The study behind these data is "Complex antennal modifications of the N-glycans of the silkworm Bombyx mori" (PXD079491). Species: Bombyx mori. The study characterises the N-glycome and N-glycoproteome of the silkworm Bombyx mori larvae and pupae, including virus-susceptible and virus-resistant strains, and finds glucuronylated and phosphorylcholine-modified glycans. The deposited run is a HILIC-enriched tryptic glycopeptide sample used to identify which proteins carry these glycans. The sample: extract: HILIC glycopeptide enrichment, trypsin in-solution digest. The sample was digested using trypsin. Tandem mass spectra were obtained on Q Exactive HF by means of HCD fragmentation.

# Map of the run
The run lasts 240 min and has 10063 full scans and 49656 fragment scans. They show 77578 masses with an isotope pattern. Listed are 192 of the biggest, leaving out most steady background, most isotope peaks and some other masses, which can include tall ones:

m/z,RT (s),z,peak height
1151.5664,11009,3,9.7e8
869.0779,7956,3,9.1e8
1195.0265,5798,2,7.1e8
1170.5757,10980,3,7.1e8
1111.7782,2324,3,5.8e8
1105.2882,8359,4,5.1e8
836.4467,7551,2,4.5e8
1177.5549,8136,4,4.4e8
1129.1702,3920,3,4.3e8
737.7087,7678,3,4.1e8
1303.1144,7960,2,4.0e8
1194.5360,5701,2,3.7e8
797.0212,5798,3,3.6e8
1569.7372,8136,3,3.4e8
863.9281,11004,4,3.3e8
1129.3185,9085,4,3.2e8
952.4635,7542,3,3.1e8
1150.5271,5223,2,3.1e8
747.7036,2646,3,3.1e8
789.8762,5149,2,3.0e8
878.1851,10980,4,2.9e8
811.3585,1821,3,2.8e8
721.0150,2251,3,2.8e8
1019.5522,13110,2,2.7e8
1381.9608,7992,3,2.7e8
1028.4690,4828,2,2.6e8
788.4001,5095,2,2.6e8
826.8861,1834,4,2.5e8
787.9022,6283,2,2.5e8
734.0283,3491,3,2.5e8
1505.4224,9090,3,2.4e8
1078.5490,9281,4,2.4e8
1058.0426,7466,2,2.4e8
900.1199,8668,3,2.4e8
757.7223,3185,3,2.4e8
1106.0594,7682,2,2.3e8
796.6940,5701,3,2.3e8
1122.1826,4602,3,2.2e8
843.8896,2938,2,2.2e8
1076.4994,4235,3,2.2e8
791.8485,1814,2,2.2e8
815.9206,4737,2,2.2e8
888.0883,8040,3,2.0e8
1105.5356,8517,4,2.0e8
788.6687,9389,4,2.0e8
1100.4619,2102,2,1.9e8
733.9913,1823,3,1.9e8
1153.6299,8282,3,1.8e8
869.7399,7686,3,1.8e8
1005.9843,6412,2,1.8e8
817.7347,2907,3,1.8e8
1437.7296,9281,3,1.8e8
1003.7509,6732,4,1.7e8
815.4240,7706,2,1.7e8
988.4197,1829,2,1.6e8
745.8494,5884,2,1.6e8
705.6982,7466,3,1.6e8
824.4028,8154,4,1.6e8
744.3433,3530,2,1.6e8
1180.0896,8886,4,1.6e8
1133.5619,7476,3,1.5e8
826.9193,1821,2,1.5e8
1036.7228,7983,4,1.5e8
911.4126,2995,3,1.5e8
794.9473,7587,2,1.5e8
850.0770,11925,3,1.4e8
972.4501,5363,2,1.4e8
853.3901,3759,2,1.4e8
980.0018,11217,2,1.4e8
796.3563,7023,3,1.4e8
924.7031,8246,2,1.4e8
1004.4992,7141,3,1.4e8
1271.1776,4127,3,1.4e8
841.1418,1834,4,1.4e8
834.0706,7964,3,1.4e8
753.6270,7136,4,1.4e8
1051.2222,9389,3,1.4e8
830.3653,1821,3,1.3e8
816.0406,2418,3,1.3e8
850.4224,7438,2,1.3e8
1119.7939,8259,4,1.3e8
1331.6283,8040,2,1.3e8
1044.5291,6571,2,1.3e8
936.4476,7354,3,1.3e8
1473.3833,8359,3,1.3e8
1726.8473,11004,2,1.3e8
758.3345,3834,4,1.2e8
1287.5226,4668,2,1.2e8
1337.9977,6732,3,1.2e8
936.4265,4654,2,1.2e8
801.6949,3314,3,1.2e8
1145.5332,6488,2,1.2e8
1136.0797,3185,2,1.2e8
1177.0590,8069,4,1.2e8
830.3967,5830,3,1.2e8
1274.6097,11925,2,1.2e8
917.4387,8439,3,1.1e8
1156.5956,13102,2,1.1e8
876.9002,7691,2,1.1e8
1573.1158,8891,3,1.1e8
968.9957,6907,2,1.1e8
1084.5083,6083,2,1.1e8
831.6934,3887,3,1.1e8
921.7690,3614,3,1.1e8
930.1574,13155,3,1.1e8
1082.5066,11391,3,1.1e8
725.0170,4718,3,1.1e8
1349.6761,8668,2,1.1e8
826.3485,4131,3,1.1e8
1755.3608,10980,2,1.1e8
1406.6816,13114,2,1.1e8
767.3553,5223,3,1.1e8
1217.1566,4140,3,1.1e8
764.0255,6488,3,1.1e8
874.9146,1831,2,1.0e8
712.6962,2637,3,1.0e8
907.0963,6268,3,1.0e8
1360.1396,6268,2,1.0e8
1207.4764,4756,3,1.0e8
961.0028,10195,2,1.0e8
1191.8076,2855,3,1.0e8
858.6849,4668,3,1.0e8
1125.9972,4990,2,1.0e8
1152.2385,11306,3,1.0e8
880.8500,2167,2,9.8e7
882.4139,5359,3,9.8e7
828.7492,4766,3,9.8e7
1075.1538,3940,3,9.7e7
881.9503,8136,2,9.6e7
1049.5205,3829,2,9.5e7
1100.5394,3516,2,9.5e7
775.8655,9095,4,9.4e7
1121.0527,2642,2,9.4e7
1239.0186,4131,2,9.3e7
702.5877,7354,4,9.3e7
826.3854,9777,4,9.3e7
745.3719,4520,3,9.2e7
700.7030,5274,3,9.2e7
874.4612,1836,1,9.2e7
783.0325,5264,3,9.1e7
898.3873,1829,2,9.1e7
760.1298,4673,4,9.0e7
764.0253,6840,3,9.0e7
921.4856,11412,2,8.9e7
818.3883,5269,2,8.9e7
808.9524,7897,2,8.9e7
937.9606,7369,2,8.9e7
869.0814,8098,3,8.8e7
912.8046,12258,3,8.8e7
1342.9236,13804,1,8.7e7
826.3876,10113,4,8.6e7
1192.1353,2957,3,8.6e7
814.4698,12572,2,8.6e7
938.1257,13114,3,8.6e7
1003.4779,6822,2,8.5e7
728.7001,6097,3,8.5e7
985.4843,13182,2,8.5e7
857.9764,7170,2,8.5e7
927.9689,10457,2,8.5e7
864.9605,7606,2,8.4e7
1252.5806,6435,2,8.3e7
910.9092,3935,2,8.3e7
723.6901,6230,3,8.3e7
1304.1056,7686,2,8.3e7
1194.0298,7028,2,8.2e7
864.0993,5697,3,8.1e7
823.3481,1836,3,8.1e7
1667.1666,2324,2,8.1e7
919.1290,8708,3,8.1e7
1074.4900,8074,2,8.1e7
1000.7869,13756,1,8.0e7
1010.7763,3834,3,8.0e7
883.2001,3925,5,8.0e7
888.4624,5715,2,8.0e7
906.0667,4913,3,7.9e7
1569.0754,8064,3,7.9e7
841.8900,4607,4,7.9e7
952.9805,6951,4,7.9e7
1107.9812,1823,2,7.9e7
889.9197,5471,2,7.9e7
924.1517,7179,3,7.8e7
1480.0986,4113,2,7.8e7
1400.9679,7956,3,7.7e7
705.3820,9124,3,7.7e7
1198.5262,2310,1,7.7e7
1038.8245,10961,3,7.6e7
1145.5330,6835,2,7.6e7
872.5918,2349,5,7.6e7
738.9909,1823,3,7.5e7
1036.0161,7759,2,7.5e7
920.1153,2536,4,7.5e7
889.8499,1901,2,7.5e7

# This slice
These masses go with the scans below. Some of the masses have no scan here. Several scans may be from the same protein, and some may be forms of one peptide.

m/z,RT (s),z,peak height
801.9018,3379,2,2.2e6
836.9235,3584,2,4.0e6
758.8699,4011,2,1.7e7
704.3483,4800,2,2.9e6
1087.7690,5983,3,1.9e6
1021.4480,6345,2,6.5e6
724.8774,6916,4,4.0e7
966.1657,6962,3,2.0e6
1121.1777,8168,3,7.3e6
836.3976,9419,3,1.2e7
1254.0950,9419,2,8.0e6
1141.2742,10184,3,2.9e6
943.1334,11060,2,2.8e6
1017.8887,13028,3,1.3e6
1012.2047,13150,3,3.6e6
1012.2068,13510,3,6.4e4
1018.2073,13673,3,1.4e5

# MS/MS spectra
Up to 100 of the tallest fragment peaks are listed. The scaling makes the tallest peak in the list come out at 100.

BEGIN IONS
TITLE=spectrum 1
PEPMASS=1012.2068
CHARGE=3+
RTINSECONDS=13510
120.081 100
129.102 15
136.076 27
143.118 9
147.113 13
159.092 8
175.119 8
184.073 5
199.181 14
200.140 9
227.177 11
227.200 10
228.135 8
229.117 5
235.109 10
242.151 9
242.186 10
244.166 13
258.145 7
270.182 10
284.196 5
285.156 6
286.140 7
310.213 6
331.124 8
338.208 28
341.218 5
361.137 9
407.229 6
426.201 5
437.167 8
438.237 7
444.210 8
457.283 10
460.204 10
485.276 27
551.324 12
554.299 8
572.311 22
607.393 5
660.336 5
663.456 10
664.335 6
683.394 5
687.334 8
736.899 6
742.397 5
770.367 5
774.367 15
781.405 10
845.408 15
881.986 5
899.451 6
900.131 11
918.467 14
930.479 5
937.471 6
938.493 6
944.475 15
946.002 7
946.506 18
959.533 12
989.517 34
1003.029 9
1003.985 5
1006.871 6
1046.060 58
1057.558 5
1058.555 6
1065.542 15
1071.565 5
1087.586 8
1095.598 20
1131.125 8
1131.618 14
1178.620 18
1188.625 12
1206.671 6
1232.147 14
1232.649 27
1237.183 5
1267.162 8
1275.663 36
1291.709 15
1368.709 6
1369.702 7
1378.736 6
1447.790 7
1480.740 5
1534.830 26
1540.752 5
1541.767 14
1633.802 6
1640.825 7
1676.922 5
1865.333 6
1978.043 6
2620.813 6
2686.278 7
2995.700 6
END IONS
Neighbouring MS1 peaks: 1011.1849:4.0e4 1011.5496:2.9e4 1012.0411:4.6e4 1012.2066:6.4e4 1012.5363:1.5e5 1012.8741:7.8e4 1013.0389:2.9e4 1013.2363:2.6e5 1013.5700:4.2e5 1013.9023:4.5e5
Putative IDs:
1. [Gln->pyro-Glu]-QLLFSSDAVLSENISGVILFHETLYQK, 99%
What each peak is: imm. F (120.081), y18++ (1046.060), y23++ (1275.663), y17++ (989.517), b3 (338.208), imm. Y (136.076), y22++ isotope (1232.649), b4 (485.276), y13 (1534.830), b5 (572.311), y19++ (1095.598), y9 (1178.620), b9 (944.475), y1-H2O (129.102), b7 (774.367), y10 (1291.709), b8 (845.408), y8 (1065.542), int. LL-CO (199.181), y20++ isotope (1131.618), y22++ (1232.147), y7 (918.467), y1 (147.113), y21++ (1188.625), y4 (551.324), int. LL (227.177), y6 (781.405), int. FS (235.109), int. GVI (270.182), a4 (457.283), int. NI-CO (200.140), int. SSDA (361.137), y23-NH3++ (1267.162), int. NI (228.135), y20++ (1131.125), int. SEN (331.124), int. LSEN (444.210), int. FSSD (437.167), b5-H2O (554.299), y16++ (946.002), int. DAV (286.140), y2-NH3 (258.145), y12 (1447.790), y3 (438.237), b10 isotope (1058.555), a3 (310.213), y17 (1978.043), int. AVL (284.196), b10 (1057.558)

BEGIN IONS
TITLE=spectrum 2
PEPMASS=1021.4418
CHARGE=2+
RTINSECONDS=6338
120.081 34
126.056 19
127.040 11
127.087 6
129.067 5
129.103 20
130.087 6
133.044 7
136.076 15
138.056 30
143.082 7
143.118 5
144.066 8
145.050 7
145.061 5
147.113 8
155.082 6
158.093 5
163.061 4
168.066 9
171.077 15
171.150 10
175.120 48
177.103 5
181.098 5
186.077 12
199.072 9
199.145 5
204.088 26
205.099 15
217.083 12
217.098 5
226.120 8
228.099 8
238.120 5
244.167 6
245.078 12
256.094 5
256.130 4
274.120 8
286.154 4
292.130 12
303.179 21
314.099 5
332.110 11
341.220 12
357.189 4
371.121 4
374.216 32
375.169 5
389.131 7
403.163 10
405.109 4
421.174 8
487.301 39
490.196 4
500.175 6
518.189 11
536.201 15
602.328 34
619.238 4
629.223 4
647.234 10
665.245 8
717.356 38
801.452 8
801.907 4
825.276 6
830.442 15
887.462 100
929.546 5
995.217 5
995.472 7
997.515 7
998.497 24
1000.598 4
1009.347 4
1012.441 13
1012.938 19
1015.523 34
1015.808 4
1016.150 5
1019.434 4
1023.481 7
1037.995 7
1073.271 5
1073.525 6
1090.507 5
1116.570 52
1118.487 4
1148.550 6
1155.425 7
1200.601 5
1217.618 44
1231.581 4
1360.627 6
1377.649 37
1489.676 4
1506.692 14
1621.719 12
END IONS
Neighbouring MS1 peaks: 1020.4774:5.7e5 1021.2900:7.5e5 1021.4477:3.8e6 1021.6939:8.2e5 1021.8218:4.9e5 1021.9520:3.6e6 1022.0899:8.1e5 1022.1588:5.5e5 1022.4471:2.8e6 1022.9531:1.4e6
Putative IDs:
1. FGSEDEC[Carbamidomethyl]TTQGLDDLAQR, 99%
What each peak is: y8 (887.462), y10 (1116.570), y1 (175.120), y11 (1217.618), y4 (487.301), y6 (717.356), y12 (1377.649), y5 (602.328), imm. F (120.081), y9 (1015.523), y3 (374.216), y9-NH3 (998.497), y2 (303.179), precursor-NH3++ (1012.938), y7 (830.442), b2 (205.099), b5 (536.201), y13 (1506.692), precursor-H2O++ (1012.441), b3 (292.130), y14 (1621.719), int. SE (217.083), int. ED (245.078), b5-H2O (518.189), int. SED (332.110), b6-H2O (647.234), b4-H2O (403.163), int. SE-H2O (199.072), b6 (665.245), b3-H2O (274.120), b4 (421.174), imm. C(cam) (133.044), int. GSED (389.131), y9-H2O (997.515), b10 (1155.425), y12-NH3 (1360.627), b7 (825.276), a2 (177.103), y11-NH3 (1200.601), int. GS (145.061), int. SED-H2O (314.099), y1-NH3 (158.093), int. DEC[Carbamidomethyl] (405.109), y3-NH3 (357.189), y2-NH3 (286.154), y13-NH3 (1489.676)

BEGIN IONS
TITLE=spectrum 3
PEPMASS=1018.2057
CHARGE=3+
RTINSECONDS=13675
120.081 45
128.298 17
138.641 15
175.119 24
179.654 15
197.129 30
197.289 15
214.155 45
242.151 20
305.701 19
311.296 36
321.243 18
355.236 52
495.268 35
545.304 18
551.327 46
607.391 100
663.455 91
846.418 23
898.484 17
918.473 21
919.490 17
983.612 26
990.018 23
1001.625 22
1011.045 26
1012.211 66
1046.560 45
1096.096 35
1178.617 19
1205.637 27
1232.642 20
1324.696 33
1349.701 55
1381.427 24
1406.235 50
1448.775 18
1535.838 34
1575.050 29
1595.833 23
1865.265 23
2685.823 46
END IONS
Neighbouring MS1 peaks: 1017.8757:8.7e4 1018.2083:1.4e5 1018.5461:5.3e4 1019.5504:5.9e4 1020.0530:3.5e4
Putative IDs: not identified

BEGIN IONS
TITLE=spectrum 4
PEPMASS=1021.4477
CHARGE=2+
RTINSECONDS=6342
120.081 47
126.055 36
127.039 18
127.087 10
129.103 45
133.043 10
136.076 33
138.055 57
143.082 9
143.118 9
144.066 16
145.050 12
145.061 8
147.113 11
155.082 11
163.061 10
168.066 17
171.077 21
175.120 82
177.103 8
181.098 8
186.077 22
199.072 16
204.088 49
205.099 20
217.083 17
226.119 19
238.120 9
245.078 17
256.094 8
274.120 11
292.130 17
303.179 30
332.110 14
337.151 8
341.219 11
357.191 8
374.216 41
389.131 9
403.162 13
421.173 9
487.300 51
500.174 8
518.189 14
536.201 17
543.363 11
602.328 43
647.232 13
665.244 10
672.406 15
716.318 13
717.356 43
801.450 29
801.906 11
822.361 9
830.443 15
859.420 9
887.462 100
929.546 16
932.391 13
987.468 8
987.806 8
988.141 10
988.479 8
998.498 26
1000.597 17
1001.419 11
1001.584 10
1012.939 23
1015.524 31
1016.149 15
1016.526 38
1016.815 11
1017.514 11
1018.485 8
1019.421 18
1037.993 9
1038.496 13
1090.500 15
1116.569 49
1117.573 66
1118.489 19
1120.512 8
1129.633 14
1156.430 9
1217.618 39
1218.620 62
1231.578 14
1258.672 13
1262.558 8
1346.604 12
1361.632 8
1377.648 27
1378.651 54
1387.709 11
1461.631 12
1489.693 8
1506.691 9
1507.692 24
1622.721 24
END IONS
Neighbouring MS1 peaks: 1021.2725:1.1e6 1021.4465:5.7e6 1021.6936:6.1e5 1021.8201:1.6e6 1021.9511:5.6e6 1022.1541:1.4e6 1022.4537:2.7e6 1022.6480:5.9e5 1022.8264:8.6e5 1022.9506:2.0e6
The same precursor as scan 2 and at about the same time. Shared peaks include that scan's y6, y7, y8, y9, y10, y11, y12 and y13.
Putative IDs:
1. FGSEDEC[Carbamidomethyl]TTQGLDDLAQR, 99%
What each peak is: y8 (887.462), y1 (175.120), y10 isotope (1117.573), y4 (487.300), y10 (1116.569), imm. F (120.081), y6 (717.356), y5 (602.328), y3 (374.216), y11 (1217.618), y9 isotope (1016.526), y9 (1015.524), y2 (303.179), y12 (1377.648), y9-NH3 (998.498), precursor-NH3++ (1012.939), b2 (205.099), b3 (292.130), b5 (536.201), y7 (830.443), b5-H2O (518.189), int. SED (332.110), b4-H2O (403.162), b6-H2O (647.232), b3-H2O (274.120), b6 (665.244), imm. C(cam) (133.043), b4 (421.173), int. GSED (389.131), y13 (1506.691), a2 (177.103), y3-NH3 (357.191)

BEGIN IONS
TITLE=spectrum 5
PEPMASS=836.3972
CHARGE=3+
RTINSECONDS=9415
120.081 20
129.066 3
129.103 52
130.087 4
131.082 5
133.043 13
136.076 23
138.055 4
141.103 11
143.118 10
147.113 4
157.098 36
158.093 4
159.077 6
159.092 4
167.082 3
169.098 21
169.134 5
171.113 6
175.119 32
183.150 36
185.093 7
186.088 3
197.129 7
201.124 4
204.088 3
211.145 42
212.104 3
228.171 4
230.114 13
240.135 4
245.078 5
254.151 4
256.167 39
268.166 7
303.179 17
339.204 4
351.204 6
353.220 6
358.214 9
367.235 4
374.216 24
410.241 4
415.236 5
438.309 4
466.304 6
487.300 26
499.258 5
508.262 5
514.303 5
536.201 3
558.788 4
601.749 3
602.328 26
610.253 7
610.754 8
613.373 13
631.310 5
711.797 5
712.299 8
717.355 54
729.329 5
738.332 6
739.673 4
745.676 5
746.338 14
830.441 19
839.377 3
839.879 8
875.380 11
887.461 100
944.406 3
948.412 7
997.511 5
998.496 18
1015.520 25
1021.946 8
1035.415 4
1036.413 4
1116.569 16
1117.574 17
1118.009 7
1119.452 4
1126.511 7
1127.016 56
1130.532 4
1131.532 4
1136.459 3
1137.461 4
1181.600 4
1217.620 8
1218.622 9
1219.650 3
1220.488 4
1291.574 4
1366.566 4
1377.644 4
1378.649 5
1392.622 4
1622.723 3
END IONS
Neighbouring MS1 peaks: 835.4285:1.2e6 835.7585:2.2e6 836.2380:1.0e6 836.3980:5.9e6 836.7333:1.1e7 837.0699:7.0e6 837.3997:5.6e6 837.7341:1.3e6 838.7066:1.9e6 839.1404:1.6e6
Compared with scan 4, the neutral mass is about 465.29 Da heavier. Recurring here: that scan's y5, y6, y7, y8, y9, y10, y11 and y12. Shifted by that mass: that scan's b6 to 1130.532 (b11 here).
Putative IDs:
1. GVVPLFGSEDEC[Carbamidomethyl]TTQGLDDLAQR, 99%
What each peak is: y8 (887.461), y6 (717.355), a2 (129.103), int. PL (211.145), b3 (256.167), b2 (157.098), int. PL-CO (183.150), y1 (175.119), y5 (602.328), y4 (487.300), y9 (1015.520), y3 (374.216), imm. F (120.081), y7 (830.441), y9-NH3 (998.496), y10 isotope (1117.574), y2 (303.179), y10 (1116.569), int. TQ (230.114), imm. C(cam) (133.043), b6 (613.373), int. GL-CO (143.118), int. PLF (358.214), y11 isotope (1218.622), y11 (1217.620), y20++ (1126.511), y20-NH3++ (1118.009), int. VP (197.129), b4 (353.220), b5 (466.304), int. GL (171.113), int. VP-CO (169.134), y12 isotope (1378.649), y9++ (508.262), int. ED (245.078), y9-H2O++ (499.258), y9-H2O (997.511), int. PLFG (415.236), int. PLFGSE (631.310), b11 isotope (1131.532), y10++ (558.788), y1-NH3 (158.093), y12 (1377.644), a3 (228.171), b11 (1130.532), a5 (438.309), int. TQ-H2O (212.104), int. QG (186.088)

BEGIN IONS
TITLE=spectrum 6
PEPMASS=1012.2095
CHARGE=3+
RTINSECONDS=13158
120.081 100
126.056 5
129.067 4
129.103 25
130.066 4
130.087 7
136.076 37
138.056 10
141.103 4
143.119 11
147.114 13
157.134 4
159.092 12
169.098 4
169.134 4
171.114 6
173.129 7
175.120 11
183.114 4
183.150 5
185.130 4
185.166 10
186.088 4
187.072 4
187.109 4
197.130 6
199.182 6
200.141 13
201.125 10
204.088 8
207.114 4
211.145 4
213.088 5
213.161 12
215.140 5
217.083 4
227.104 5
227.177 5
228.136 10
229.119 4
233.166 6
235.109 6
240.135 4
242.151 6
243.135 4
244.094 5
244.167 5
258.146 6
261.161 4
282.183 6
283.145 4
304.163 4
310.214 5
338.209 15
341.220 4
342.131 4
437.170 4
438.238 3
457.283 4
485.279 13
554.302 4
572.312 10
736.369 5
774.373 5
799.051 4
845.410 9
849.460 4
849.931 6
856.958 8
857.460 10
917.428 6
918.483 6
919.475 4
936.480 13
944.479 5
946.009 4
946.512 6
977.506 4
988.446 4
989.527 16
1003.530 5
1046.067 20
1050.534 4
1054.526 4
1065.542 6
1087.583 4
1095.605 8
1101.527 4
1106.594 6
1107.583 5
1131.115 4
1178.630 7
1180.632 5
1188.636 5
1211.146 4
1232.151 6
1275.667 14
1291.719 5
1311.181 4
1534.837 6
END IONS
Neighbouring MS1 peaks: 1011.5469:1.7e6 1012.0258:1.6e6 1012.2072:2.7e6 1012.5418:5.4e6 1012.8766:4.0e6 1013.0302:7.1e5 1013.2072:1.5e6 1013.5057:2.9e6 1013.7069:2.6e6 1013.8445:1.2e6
Same precursor as scan 1, but 6 min earlier. Recurring here: that scan's y16++, y17++, y18++, y19++, y20++, y21++, y22++ and y23++.
Putative IDs:
1. [Gln->pyro-Glu]-QLLFSSDAVLSENISGVILFHETLYQK, 99%
What each peak is: imm. F (120.081), imm. Y (136.076), y1-H2O (129.103), y18++ (1046.067), y17++ (989.527), b3 (338.209), y23++ (1275.667), int. NI-CO (200.141), b4 (485.279), y1 (147.114), int. VL (213.161), int. AV-CO (143.119), int. VL-CO (185.166), int. LS (201.125), int. NI (228.136), b5 (572.312), b8 (845.410), y19++ (1095.605), y1-NH3 (130.087), y9 (1178.630), int. LS-CO (173.129), y22++ (1232.151), y7 (918.483), int. FS (235.109), y13 (1534.837), y2-NH3 (258.146), int. AV (171.114), a2 (197.130), y8 (1065.542), y16++ isotope (946.512), int. LF-CO (233.166), int. LL-CO (199.182), b9 (944.479), y21++ (1188.636), int. EN (244.094), y10 (1291.719), a3 (310.214), b7 (774.373), int. TL (215.140), int. LL (227.177), y20++ (1131.115), int. SE (217.083), a4 (457.283), int. LF (261.161), int. LS-H2O (183.114), b2-H2O (207.114), y16++ (946.009), b5-H2O (554.302), int. FSSD (437.170), int. DA (187.072), y3 (438.238)

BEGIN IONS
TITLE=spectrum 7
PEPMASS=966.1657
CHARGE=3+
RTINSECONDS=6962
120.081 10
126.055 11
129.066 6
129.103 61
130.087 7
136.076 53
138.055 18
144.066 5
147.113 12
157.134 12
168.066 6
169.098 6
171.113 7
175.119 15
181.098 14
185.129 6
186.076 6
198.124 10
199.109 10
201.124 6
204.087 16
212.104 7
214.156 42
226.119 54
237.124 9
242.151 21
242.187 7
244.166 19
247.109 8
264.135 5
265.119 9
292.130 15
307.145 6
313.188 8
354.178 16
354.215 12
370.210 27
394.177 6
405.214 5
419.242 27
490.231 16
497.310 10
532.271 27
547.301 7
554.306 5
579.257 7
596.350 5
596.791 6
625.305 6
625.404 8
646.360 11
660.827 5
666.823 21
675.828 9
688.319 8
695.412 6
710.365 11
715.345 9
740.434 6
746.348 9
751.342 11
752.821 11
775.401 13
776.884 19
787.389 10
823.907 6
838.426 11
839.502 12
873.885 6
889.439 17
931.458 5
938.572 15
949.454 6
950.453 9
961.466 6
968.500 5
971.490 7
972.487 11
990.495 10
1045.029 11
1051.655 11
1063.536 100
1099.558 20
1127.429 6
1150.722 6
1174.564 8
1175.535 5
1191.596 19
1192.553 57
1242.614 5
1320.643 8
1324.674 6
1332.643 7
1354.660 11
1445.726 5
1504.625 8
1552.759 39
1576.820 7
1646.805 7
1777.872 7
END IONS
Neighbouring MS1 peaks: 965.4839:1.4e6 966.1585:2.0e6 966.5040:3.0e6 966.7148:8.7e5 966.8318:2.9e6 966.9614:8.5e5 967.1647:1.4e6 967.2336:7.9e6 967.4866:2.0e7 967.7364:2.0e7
Putative IDs:
1. ALNDHHVYLEGTLLKPNMVTAGQSC[Carbamidomethyl]K, 99%
What each peak is: b9 (1063.536), y1-H2O (129.103), imm. Y (136.076), b9++ (532.271), b12-H2O++ (666.823), y1 (147.113), a2 (157.134), y7 (751.342), b7 (787.389), b12++ (675.828), b8 (950.453), y12 (1320.643), b6 (688.319), b10-H2O (1174.564), b14 (1576.820), y1-NH3 (130.087), b12-H2O (1332.643), y5 (579.257), b2 (185.129), b11++ (625.305), b10++ (596.791), y3 (394.177), y2 (307.145), y12++ (660.827), b13-H2O (1445.726)
Probable co-eluting peptide: YTISASNAHGNDSADIEVIVVDKPGVPK (3+), giving y2 (244.166), b2 (265.119), y5 (497.310), y6 (625.404), y7 (740.434), y8 (839.502), y9 (938.572), y10 (1051.655), y11 (1150.722), b15 (1504.625)

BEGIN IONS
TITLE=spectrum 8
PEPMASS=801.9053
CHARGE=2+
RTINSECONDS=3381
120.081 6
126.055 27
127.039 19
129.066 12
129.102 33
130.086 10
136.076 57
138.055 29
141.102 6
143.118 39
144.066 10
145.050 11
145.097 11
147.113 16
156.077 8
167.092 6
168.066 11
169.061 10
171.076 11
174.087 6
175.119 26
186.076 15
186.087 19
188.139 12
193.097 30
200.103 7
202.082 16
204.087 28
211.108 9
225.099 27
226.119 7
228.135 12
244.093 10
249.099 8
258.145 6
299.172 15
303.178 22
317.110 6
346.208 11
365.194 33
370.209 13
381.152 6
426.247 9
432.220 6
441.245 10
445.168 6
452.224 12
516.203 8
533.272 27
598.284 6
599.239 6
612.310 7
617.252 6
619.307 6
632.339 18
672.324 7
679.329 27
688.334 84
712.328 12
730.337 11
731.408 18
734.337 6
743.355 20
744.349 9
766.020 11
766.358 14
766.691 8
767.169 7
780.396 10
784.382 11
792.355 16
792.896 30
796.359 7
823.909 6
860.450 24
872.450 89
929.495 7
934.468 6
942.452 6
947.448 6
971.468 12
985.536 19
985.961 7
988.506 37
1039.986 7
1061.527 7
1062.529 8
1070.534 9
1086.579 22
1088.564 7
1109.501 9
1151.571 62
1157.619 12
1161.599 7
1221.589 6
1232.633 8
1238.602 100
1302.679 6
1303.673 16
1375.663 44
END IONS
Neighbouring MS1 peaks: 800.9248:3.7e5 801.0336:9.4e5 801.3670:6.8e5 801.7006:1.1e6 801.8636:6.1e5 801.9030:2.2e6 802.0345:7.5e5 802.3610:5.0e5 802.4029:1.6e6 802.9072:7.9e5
Putative IDs:
1. VQHSYQEVVTEQR, 99%
What each peak is: y10 (1238.602), y11++ (688.334), y9 (1151.571), imm. Y (136.076), y11 (1375.663), y8 (988.506), b3 (365.194), precursor-H2O++ (792.896), int. HS (225.099), y4 (533.272), y11-H2O++ (679.329), y1 (175.119), y7 (860.450), y2 (303.178), b6 (743.355), y6 (731.408), y5 (632.339), b8 (971.468), b4 (452.224), b2 (228.135), b9 (1070.534), b2-NH3 (211.108), y3 (432.220)
Probable co-eluting peptide: NSDQATLPDNTVAQK (2+), giving y1 (147.113), b2 (202.082), b3 (317.110), y3 (346.208), b4 (445.168), b5 (516.203), b6 (617.252), b7 (730.337), y8 (872.450), y9 (985.536), y10 (1086.579), y11 (1157.619)

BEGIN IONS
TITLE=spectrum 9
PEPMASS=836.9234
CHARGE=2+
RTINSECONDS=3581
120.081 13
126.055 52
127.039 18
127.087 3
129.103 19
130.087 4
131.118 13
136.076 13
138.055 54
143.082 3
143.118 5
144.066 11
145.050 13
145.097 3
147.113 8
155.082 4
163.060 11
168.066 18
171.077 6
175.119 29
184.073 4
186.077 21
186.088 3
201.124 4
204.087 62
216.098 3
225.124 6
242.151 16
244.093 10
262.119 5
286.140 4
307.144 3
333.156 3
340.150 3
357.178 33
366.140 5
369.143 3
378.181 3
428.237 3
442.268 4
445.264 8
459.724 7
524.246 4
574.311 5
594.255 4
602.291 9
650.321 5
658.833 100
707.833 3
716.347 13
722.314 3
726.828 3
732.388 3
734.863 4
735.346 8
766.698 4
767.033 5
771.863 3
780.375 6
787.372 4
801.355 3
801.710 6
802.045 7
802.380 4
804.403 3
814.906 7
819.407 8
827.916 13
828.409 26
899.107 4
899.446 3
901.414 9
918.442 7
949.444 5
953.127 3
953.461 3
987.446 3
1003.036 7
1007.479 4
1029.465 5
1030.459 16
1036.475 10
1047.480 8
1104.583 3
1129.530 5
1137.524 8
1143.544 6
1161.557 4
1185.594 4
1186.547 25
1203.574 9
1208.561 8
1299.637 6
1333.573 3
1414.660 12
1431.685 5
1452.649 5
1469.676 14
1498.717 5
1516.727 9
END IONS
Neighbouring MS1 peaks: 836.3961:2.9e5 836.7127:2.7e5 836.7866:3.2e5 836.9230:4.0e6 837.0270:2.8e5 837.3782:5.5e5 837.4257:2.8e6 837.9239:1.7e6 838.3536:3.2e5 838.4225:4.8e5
Putative IDs:
1. LQDIGVENTEENRR, 99%
What each peak is: y11++ (658.833), b3 (357.178), y1 (175.119), precursor-NH3++ (828.409), y10-NH3 (1186.547), y8-NH3 (1030.459), b2 (242.151), y12++ (716.347), precursor-H2O++ (827.916), y12-NH3 (1414.660), int. QD (244.093), y10++ (602.291), y10 (1203.574), y7-NH3 (901.414), y8 (1047.480), y3 (445.264), y7++ (459.724), y7 (918.442), y13++ (780.375), y11-NH3 (1299.637), b2-NH3 (225.124), y11-NH3++ (650.321), y4 (574.311), y9-NH3 (1129.530), b13 (1498.717), y8-H2O (1029.465), y12 (1431.685), int. DIG (286.140), y6-NH3 (787.372), y8++ (524.246), y13-NH3++ (771.863), y3-NH3 (428.237), b9-NH3 (953.461), b3-NH3 (340.150), y12-NH3++ (707.833), int. NT (216.098), y6 (804.403)

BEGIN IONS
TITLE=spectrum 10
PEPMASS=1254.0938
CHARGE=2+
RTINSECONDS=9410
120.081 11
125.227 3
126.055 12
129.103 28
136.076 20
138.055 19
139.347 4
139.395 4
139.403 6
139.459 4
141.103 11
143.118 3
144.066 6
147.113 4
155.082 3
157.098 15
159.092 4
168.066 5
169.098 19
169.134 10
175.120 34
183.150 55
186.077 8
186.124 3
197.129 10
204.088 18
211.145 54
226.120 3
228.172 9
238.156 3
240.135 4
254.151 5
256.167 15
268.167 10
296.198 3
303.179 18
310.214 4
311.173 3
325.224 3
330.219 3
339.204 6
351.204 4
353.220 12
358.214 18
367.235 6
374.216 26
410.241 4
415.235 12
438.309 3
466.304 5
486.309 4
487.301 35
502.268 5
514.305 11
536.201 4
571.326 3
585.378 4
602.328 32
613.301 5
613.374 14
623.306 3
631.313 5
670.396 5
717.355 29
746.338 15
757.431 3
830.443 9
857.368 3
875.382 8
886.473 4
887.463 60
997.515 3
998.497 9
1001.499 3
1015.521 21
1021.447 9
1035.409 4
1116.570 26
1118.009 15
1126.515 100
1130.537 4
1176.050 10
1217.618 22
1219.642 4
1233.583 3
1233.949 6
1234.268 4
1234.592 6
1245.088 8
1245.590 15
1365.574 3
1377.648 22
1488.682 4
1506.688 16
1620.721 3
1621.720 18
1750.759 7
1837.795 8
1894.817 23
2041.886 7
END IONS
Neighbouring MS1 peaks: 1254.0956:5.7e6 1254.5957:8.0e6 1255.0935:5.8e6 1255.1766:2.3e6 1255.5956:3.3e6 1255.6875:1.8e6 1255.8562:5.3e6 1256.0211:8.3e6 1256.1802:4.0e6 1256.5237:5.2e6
The same neutral mass as scan 5, in a different charge state and at about the same time. Recurring here: that scan's y6, y7, y8, y9, y10, y11, y12 and y20++.
Putative IDs:
1. GVVPLFGSEDEC[Carbamidomethyl]TTQGLDDLAQR, 99%
What each peak is: y20++ (1126.515), y8 (887.463), int. PL-CO (183.150), int. PL (211.145), y4 (487.301), y1 (175.120), y5 (602.328), y6 (717.355), a2 (129.103), y10 (1116.570), y3 (374.216), y17 (1894.817), y12 (1377.648), y11 (1217.618), y9 (1015.521), y14 (1621.720), int. PLF (358.214), y2 (303.179), y13 (1506.688), b2 (157.098), precursor-NH3++ (1245.590), y20-NH3++ (1118.009), b3 (256.167), b6 (613.374), b4 (353.220), int. PLFG (415.235), imm. F (120.081), int. VP (197.129), y21++ (1176.050), int. VP-CO (169.134), y9-NH3 (998.497), y7 (830.443), a3 (228.172), y18++ (1021.447), precursor-H2O++ (1245.088), y16 (1837.795), y15 (1750.759), y18 (2041.886), int. PLFGSE (631.313), int. PLFGS (502.268), b5 (466.304), b7 (670.396), int. VPL (310.214), y13-H2O (1488.682), b11 (1130.537), a6 (585.378), b9 (886.473), a4 (325.224), b15 (1620.721), int. VVP (296.198), a5 (438.309), b3-H2O (238.156), b10 (1001.499), b8 (757.431), y9-H2O (997.515)

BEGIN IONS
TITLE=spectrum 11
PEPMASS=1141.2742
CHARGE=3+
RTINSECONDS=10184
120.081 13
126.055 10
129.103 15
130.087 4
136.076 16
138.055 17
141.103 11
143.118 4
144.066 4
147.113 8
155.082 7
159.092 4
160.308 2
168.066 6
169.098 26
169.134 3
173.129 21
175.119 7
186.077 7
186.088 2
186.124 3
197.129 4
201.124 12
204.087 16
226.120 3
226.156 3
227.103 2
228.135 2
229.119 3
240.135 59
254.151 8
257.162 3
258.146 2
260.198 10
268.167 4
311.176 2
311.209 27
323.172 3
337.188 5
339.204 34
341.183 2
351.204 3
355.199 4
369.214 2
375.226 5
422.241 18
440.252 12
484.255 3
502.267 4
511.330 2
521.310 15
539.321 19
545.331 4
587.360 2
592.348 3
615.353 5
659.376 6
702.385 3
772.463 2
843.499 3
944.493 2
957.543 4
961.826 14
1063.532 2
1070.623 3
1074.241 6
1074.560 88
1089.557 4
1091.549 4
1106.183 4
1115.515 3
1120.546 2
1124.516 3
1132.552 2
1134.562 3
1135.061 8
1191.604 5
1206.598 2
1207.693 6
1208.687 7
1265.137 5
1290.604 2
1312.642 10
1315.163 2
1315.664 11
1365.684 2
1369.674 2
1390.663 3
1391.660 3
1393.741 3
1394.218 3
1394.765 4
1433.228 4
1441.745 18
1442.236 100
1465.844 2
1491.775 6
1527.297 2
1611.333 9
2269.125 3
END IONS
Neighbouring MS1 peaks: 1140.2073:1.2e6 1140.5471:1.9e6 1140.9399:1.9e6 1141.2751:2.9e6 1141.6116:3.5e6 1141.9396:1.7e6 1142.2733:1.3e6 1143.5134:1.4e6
Putative IDs:
1. TVPAAVPGVTFLSGGQ[Deamidated]SEEEASVHLNAINAVDLK, 30%
What each peak is: y28++ (1442.236), y32+++ (1074.560), int. PAA (240.135), int. VPAA (339.204), a2 (173.129), b6 (539.321), b5-H2O (422.241), b6-H2O (521.310), y1-H2O (129.103), imm. F (120.081), b5 (440.252), b2 (201.124), y25++ (1315.664), y2 (260.198), y32++ (1611.333), int. VPG (254.151), y22++ (1135.061), y1 (147.113), y11 isotope (1208.687), y29++ (1491.775), y11 (1207.693), y6 (659.376), y3 (375.226), int. PGVTFL (615.353), y24++ (1265.137), y23++ (1191.604), y28-H2O++ (1433.228), y21++ (1091.549), y9 (957.543), int. PGVTF (502.267), y1-NH3 (130.087), int. PGVT (355.199), int. VPA (268.167), y5 (545.331), y10 (1070.623), b4-H2O (351.204), y22 (2269.125), y8 (843.499), y30++ (1527.297), a6 (511.330), y7 (772.463), b4 (369.214), int. GVT (258.146)

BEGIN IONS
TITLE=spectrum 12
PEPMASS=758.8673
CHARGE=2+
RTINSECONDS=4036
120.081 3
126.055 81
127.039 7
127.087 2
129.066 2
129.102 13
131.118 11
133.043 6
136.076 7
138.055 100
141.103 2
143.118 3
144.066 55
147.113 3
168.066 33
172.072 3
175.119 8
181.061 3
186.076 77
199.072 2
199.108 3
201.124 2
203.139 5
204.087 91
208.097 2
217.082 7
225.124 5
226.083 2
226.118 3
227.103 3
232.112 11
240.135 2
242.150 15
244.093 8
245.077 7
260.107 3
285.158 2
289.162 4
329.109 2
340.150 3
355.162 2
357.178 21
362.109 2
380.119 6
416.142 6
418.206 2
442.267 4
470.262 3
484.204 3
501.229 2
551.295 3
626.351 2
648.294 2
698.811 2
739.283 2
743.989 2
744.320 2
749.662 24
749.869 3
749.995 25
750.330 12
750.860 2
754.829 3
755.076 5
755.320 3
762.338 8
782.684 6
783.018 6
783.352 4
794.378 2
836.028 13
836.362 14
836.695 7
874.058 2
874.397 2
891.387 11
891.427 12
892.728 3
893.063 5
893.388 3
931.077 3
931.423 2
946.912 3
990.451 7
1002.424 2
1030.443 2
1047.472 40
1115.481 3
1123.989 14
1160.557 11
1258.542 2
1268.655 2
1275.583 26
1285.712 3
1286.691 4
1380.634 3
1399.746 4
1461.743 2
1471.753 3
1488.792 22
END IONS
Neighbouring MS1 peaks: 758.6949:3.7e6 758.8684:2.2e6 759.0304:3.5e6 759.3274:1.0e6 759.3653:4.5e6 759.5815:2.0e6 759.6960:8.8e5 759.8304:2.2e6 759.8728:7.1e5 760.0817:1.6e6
Against scan 9, this peptide measures about 156.11 Da lighter. Shared peaks include scan 9's b2, b3 and y1. Moved by the same mass: that scan's y4 to 418.206 (y3 here), y6 to 648.294 (y5 here), y7 to 762.338 (y6 here), y8 to 891.387 (y7 here), y10 to 1047.472 (y9 here).
Putative IDs:
1. LQDIGVENTEENR, 99%
What each peak is: y9 (1047.472), y11 (1275.583), b3 (357.178), b2 (242.150), y7 (891.387), y10 (1160.557), y6 (762.338), y1 (175.119), y8 (990.451), b2-NH3 (225.124), y2 (289.162), a4 (442.267), b4 (470.262), precursor-H2O++ (749.869), b3-NH3 (340.150), b6 (626.351), y5 (648.294), y9-NH3 (1030.443), y3 (418.206)
Probable co-eluting peptide: DENGLC[Carbamidomethyl]VPEQSC[Carbamidomethyl]HQSC[Carbamidomethyl]NKPNEVYNR (4+), giving b2 (245.077), b4 (416.142), y4 (551.295), y6 (794.378), y11 (1380.634)

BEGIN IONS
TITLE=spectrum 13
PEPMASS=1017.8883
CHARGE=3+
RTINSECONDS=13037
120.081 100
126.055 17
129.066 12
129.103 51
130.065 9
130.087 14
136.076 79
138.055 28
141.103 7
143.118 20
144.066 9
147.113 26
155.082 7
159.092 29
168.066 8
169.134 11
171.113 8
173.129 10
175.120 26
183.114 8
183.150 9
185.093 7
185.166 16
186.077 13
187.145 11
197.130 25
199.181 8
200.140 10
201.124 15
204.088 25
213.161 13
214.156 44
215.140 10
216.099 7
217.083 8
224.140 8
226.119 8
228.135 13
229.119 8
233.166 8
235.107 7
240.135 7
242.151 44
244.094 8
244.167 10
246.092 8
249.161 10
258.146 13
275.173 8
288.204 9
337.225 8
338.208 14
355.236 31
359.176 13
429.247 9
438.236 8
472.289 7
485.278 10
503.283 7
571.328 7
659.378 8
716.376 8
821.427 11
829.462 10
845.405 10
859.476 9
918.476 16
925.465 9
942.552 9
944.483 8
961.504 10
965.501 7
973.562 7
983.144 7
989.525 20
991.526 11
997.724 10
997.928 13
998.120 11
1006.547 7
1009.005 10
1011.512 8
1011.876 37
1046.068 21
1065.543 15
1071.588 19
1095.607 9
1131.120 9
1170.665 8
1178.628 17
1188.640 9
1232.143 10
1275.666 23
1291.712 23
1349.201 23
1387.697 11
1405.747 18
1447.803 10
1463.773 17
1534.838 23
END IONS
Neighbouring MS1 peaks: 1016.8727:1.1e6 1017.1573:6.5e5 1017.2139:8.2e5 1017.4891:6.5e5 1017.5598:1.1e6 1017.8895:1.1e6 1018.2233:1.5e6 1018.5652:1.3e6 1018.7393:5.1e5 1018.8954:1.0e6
Relative to scan 6, the neutral mass is about 17.04 Da heavier. The peaks in common include scan 6's y13, y17++, y18++, y19++, y20++, y21++, y22++ and y23++. Moved by the same mass: that scan's b9 to 961.504.
Putative IDs:
1. QLLFSSDAVLSENISGVILFHETLYQK, 99%
What each peak is: imm. F (120.081), imm. Y (136.076), y1-H2O (129.103), b2 (242.151), a2 (214.156), precursor-H2O+++ (1011.876), b3 (355.236), y1 (147.113), int. TL-H2O (197.130), y13 (1534.838), y23++ (1275.666), y24++ (1349.201), y10 (1291.712), y18++ (1046.068), y17++ (989.525), int. AV-CO (143.118), y25++ (1405.747), y9 (1178.628), int. VL-CO (185.166), y7 (918.476), y8 (1065.543), int. LS (201.124), y1-NH3 (130.087), b3-NH3 (338.208), int. VL (213.161), int. NI (228.135), y2-NH3 (258.146), int. TL-CO (187.145), y12 (1447.803), int. TL (215.140), b9 (961.504), int. NI-CO (200.140), int. LS-CO (173.129), y22++ (1232.143), b4-NH3 (485.278), b8-NH3 (845.405), y19++ (1095.607), y21++ (1188.640), y20++ (1131.120), int. AV (171.113), b3-H2O (337.225), b9-NH3 (944.483), int. LS-H2O (183.114), int. SE (217.083), y2 (275.173), b2-H2O (224.140), int. EN (244.094), y3 (438.236), int. EN-CO (216.099), b5-H2O (571.328), int. FS (235.107)

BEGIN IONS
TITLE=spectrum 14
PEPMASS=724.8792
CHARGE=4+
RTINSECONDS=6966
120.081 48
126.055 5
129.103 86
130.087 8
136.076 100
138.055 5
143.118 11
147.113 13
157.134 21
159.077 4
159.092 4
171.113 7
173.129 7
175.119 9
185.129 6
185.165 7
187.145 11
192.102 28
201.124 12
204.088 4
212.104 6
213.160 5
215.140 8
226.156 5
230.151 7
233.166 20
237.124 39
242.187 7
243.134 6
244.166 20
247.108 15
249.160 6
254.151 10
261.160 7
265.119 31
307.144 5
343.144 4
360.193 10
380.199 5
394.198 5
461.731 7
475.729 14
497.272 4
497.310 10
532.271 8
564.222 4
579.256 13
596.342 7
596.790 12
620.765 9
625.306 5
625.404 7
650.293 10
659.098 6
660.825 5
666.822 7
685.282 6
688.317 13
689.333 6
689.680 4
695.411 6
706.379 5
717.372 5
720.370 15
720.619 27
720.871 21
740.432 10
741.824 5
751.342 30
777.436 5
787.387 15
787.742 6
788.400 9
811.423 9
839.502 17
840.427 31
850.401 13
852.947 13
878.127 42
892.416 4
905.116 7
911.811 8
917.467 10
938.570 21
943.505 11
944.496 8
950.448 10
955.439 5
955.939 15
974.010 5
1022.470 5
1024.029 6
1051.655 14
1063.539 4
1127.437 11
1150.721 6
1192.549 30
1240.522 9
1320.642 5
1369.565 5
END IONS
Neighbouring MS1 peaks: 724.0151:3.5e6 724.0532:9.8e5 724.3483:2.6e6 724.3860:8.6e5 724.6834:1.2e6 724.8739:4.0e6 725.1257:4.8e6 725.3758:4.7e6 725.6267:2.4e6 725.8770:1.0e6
Same neutral mass as scan 7, in a different charge state and at about the same time. Recurring here: that scan's b10++, b11++, y1, y2, y5, y7, y12 and y12++.
Putative IDs:
1. ALNDHHVYLEGTLLKPNMVTAGQSC[Carbamidomethyl]K, 99%
What each peak is: imm. Y (136.076), y1-H2O (129.103), y11 (1192.549), y7 (751.342), precursor-H2O++++ isotope (720.619), a2 (157.134), precursor-H2O++++ 2nd isotope (720.871), b7 (787.387), precursor-H2O++++ (720.370), b8++ (475.729), b6 (688.317), y5 (579.256), y1 (147.113), b10++ (596.790), y6 (650.293), y17++ (917.467), b8 (950.448), b9++ (532.271), y1-NH3 (130.087), b12-H2O++ (666.822), b18++ (1024.029), b2 (185.129), y18++ (974.010), y2 (307.144), y12++ (660.825), y13++ (717.372), b11++ (625.306), y12 (1320.642), b7++ (394.198), b9 (1063.539), int. PNM (343.144)
Probable co-eluting peptide: YTISASNAHGNDSADIEVIVVDKPGVPK (4+), giving y2 (244.166), b2 (265.119), y5 (497.310), y6 (625.404), y7 (740.432), y8 (839.502), y9 (938.570), y10 (1051.655), y11 (1150.721)

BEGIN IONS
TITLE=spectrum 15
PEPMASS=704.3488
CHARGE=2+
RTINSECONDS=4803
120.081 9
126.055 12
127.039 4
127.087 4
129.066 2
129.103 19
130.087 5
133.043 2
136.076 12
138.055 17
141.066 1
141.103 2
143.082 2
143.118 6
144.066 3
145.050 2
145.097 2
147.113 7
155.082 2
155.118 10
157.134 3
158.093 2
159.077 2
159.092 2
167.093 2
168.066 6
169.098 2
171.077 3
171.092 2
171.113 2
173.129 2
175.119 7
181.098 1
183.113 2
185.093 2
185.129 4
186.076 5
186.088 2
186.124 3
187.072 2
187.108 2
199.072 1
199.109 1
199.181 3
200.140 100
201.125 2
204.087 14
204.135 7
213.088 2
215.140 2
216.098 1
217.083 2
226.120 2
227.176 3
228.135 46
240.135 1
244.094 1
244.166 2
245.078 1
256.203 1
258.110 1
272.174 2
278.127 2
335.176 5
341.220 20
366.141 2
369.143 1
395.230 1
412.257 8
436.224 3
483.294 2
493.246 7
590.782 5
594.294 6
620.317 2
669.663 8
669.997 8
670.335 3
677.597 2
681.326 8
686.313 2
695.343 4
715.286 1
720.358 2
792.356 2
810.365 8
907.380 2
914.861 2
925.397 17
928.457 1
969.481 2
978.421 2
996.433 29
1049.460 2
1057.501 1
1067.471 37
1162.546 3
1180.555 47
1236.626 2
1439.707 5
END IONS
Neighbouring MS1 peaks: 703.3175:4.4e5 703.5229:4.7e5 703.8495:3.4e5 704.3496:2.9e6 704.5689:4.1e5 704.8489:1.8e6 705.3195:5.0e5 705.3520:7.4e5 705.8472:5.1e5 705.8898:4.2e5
Putative IDs:
1. [Carbamidomethyl]-GILAADESTGTMGK, 55%
What each peak is: a2 (200.140), y12 (1180.555), b2 (228.135), y11 (1067.471), y10 (996.433), b3 (341.220), y1-H2O (129.103), y9 (925.397), y7 (681.326), b4 (412.257), y8 (810.365), y5 (493.246), y2 (204.135), y1 (147.113), y6 (594.294), y1-NH3 (130.087), y3 (335.176), y12++ (590.782), int. LA (185.129), precursor-H2O++ (695.343), int. LA-CO (157.134), y4 (436.224), int. IL-CO (199.181), int. IL (227.176), y2-H2O (186.124), y12-H2O (1162.546), b5 (483.294), y8-H2O (792.356), y11-H2O (1049.460), y10-H2O (978.421), int. AA (143.082), int. TG (159.077), int. ES (217.083), y9-H2O (907.380), y2-NH3 (187.108), int. AD (187.072), int. DE (245.078), int. TG-H2O (141.066), int. AAD (258.110), int. ES-H2O (199.072)

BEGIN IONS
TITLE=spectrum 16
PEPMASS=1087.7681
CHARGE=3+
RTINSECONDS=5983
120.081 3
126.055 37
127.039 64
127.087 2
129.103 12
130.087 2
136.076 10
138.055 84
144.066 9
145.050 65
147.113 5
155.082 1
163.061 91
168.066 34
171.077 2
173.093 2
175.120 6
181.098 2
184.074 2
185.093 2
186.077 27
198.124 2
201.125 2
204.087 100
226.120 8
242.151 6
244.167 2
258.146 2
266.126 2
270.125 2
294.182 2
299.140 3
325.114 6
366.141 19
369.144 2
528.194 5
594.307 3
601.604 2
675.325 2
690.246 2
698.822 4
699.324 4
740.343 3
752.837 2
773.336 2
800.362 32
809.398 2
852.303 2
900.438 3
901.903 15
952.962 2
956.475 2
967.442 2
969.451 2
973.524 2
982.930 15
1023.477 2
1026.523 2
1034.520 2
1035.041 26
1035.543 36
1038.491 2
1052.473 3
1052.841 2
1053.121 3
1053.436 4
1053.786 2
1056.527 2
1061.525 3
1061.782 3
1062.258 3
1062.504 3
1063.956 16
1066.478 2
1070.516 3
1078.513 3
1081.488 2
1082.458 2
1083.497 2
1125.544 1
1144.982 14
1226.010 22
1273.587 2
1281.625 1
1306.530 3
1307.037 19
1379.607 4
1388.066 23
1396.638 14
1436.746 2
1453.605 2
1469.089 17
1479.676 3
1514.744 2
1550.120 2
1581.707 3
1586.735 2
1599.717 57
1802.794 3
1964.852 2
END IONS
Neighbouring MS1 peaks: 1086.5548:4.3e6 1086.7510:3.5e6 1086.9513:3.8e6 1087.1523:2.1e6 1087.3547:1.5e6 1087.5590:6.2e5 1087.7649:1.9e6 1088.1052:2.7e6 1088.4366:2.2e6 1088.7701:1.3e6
Putative IDs:
1. YYNFSQHYFK plus an N-glycan near 1865 Da; its composition is open, 90%
What each peak is: oxonium HexNAc (204.087), oxonium HexNAc fragment (138.055), Y1 (1599.717), oxonium HexNAc-2H2O (168.066), Y1++ (800.362), oxonium HexNAc-H2O (186.077), oxonium HexHexNAc (366.141), Y4++ (1063.956), Y2++ (901.903), Y3++ (982.930), Y0 (1396.638), Y5++ (1144.982), y1-H2O (129.103), imm. Y (136.076), oxonium HexNAc fragment (144.066), oxonium Hex2HexNAc (528.194), y1 (147.113), Y0++ isotope (699.324), Y0++ (698.822), y4 (594.307), y8 (1070.516), imm. F (120.081), Y2 (1802.794), a2 (299.140), y6 (809.398), y1-NH3 (130.087), y7 (956.475), Y3 (1964.852), y2 (294.182), int. QH (266.126), Y2+++ (601.604)

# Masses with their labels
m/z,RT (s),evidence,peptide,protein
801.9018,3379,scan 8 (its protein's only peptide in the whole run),VQHSYQEVVTEQR,LIM zinc-binding domain-containing protein (A0A8R2GDI7) (rests on one peptide)
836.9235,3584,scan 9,LQDIGVENTEENRR,Fructose-bisphosphate aldolase (A0A8R2DMD5)
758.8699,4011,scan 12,LQDIGVENTEENR,Fructose-bisphosphate aldolase (A0A8R2DMD5)
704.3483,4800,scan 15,[Carbamidomethyl]-GILAADESTGTMGK (uncertain),"Fructose-bisphosphate aldolase (A0A8R2DMD5), if the peptide is right"
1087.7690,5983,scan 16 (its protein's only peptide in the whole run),YYNFSQHYFK carrying about 1865 Da of N-glycan of unsettled composition,ADGF (rests on one peptide)
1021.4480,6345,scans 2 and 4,FGSEDEC[Carbamidomethyl]TTQGLDDLAQR,Fructose-bisphosphate aldolase (A0A8R2DMD5)
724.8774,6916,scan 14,ALNDHHVYLEGTLLKPNMVTAGQSC[Carbamidomethyl]K,Fructose-bisphosphate aldolase (A0A8R2DMD5)
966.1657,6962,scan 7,ALNDHHVYLEGTLLKPNMVTAGQSC[Carbamidomethyl]K,Fructose-bisphosphate aldolase (A0A8R2DMD5)
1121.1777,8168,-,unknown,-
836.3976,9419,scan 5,GVVPLFGSEDEC[Carbamidomethyl]TTQGLDDLAQR,Fructose-bisphosphate aldolase (A0A8R2DMD5)
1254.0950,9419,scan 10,GVVPLFGSEDEC[Carbamidomethyl]TTQGLDDLAQR,Fructose-bisphosphate aldolase (A0A8R2DMD5)
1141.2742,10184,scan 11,TVPAAVPGVTFLSGGQ[Deamidated]SEEEASVHLNAINAVDLK (only a guess),"Fructose-bisphosphate aldolase (A0A8R2DMD5), if the peptide is right"
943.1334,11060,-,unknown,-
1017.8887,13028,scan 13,QLLFSSDAVLSENISGVILFHETLYQK,Fructose-bisphosphate aldolase (A0A8R2DMD5)
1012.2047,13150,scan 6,[Gln->pyro-Glu]-QLLFSSDAVLSENISGVILFHETLYQK,Fructose-bisphosphate aldolase (A0A8R2DMD5)
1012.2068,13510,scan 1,[Gln->pyro-Glu]-QLLFSSDAVLSENISGVILFHETLYQK,Fructose-bisphosphate aldolase (A0A8R2DMD5)
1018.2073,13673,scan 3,unknown,-

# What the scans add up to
- Scans 1, 2, 4, 5, 6, 7, 9, 10, 12, 13 and 14: 6 peptides of Fructose-bisphosphate aldolase (778467, A0A8R2DMD5). These scans cover residues 72-85, 89-115, 140-162 and 244-269 of its 417 residues. Scans 11 and 15 may belong here too.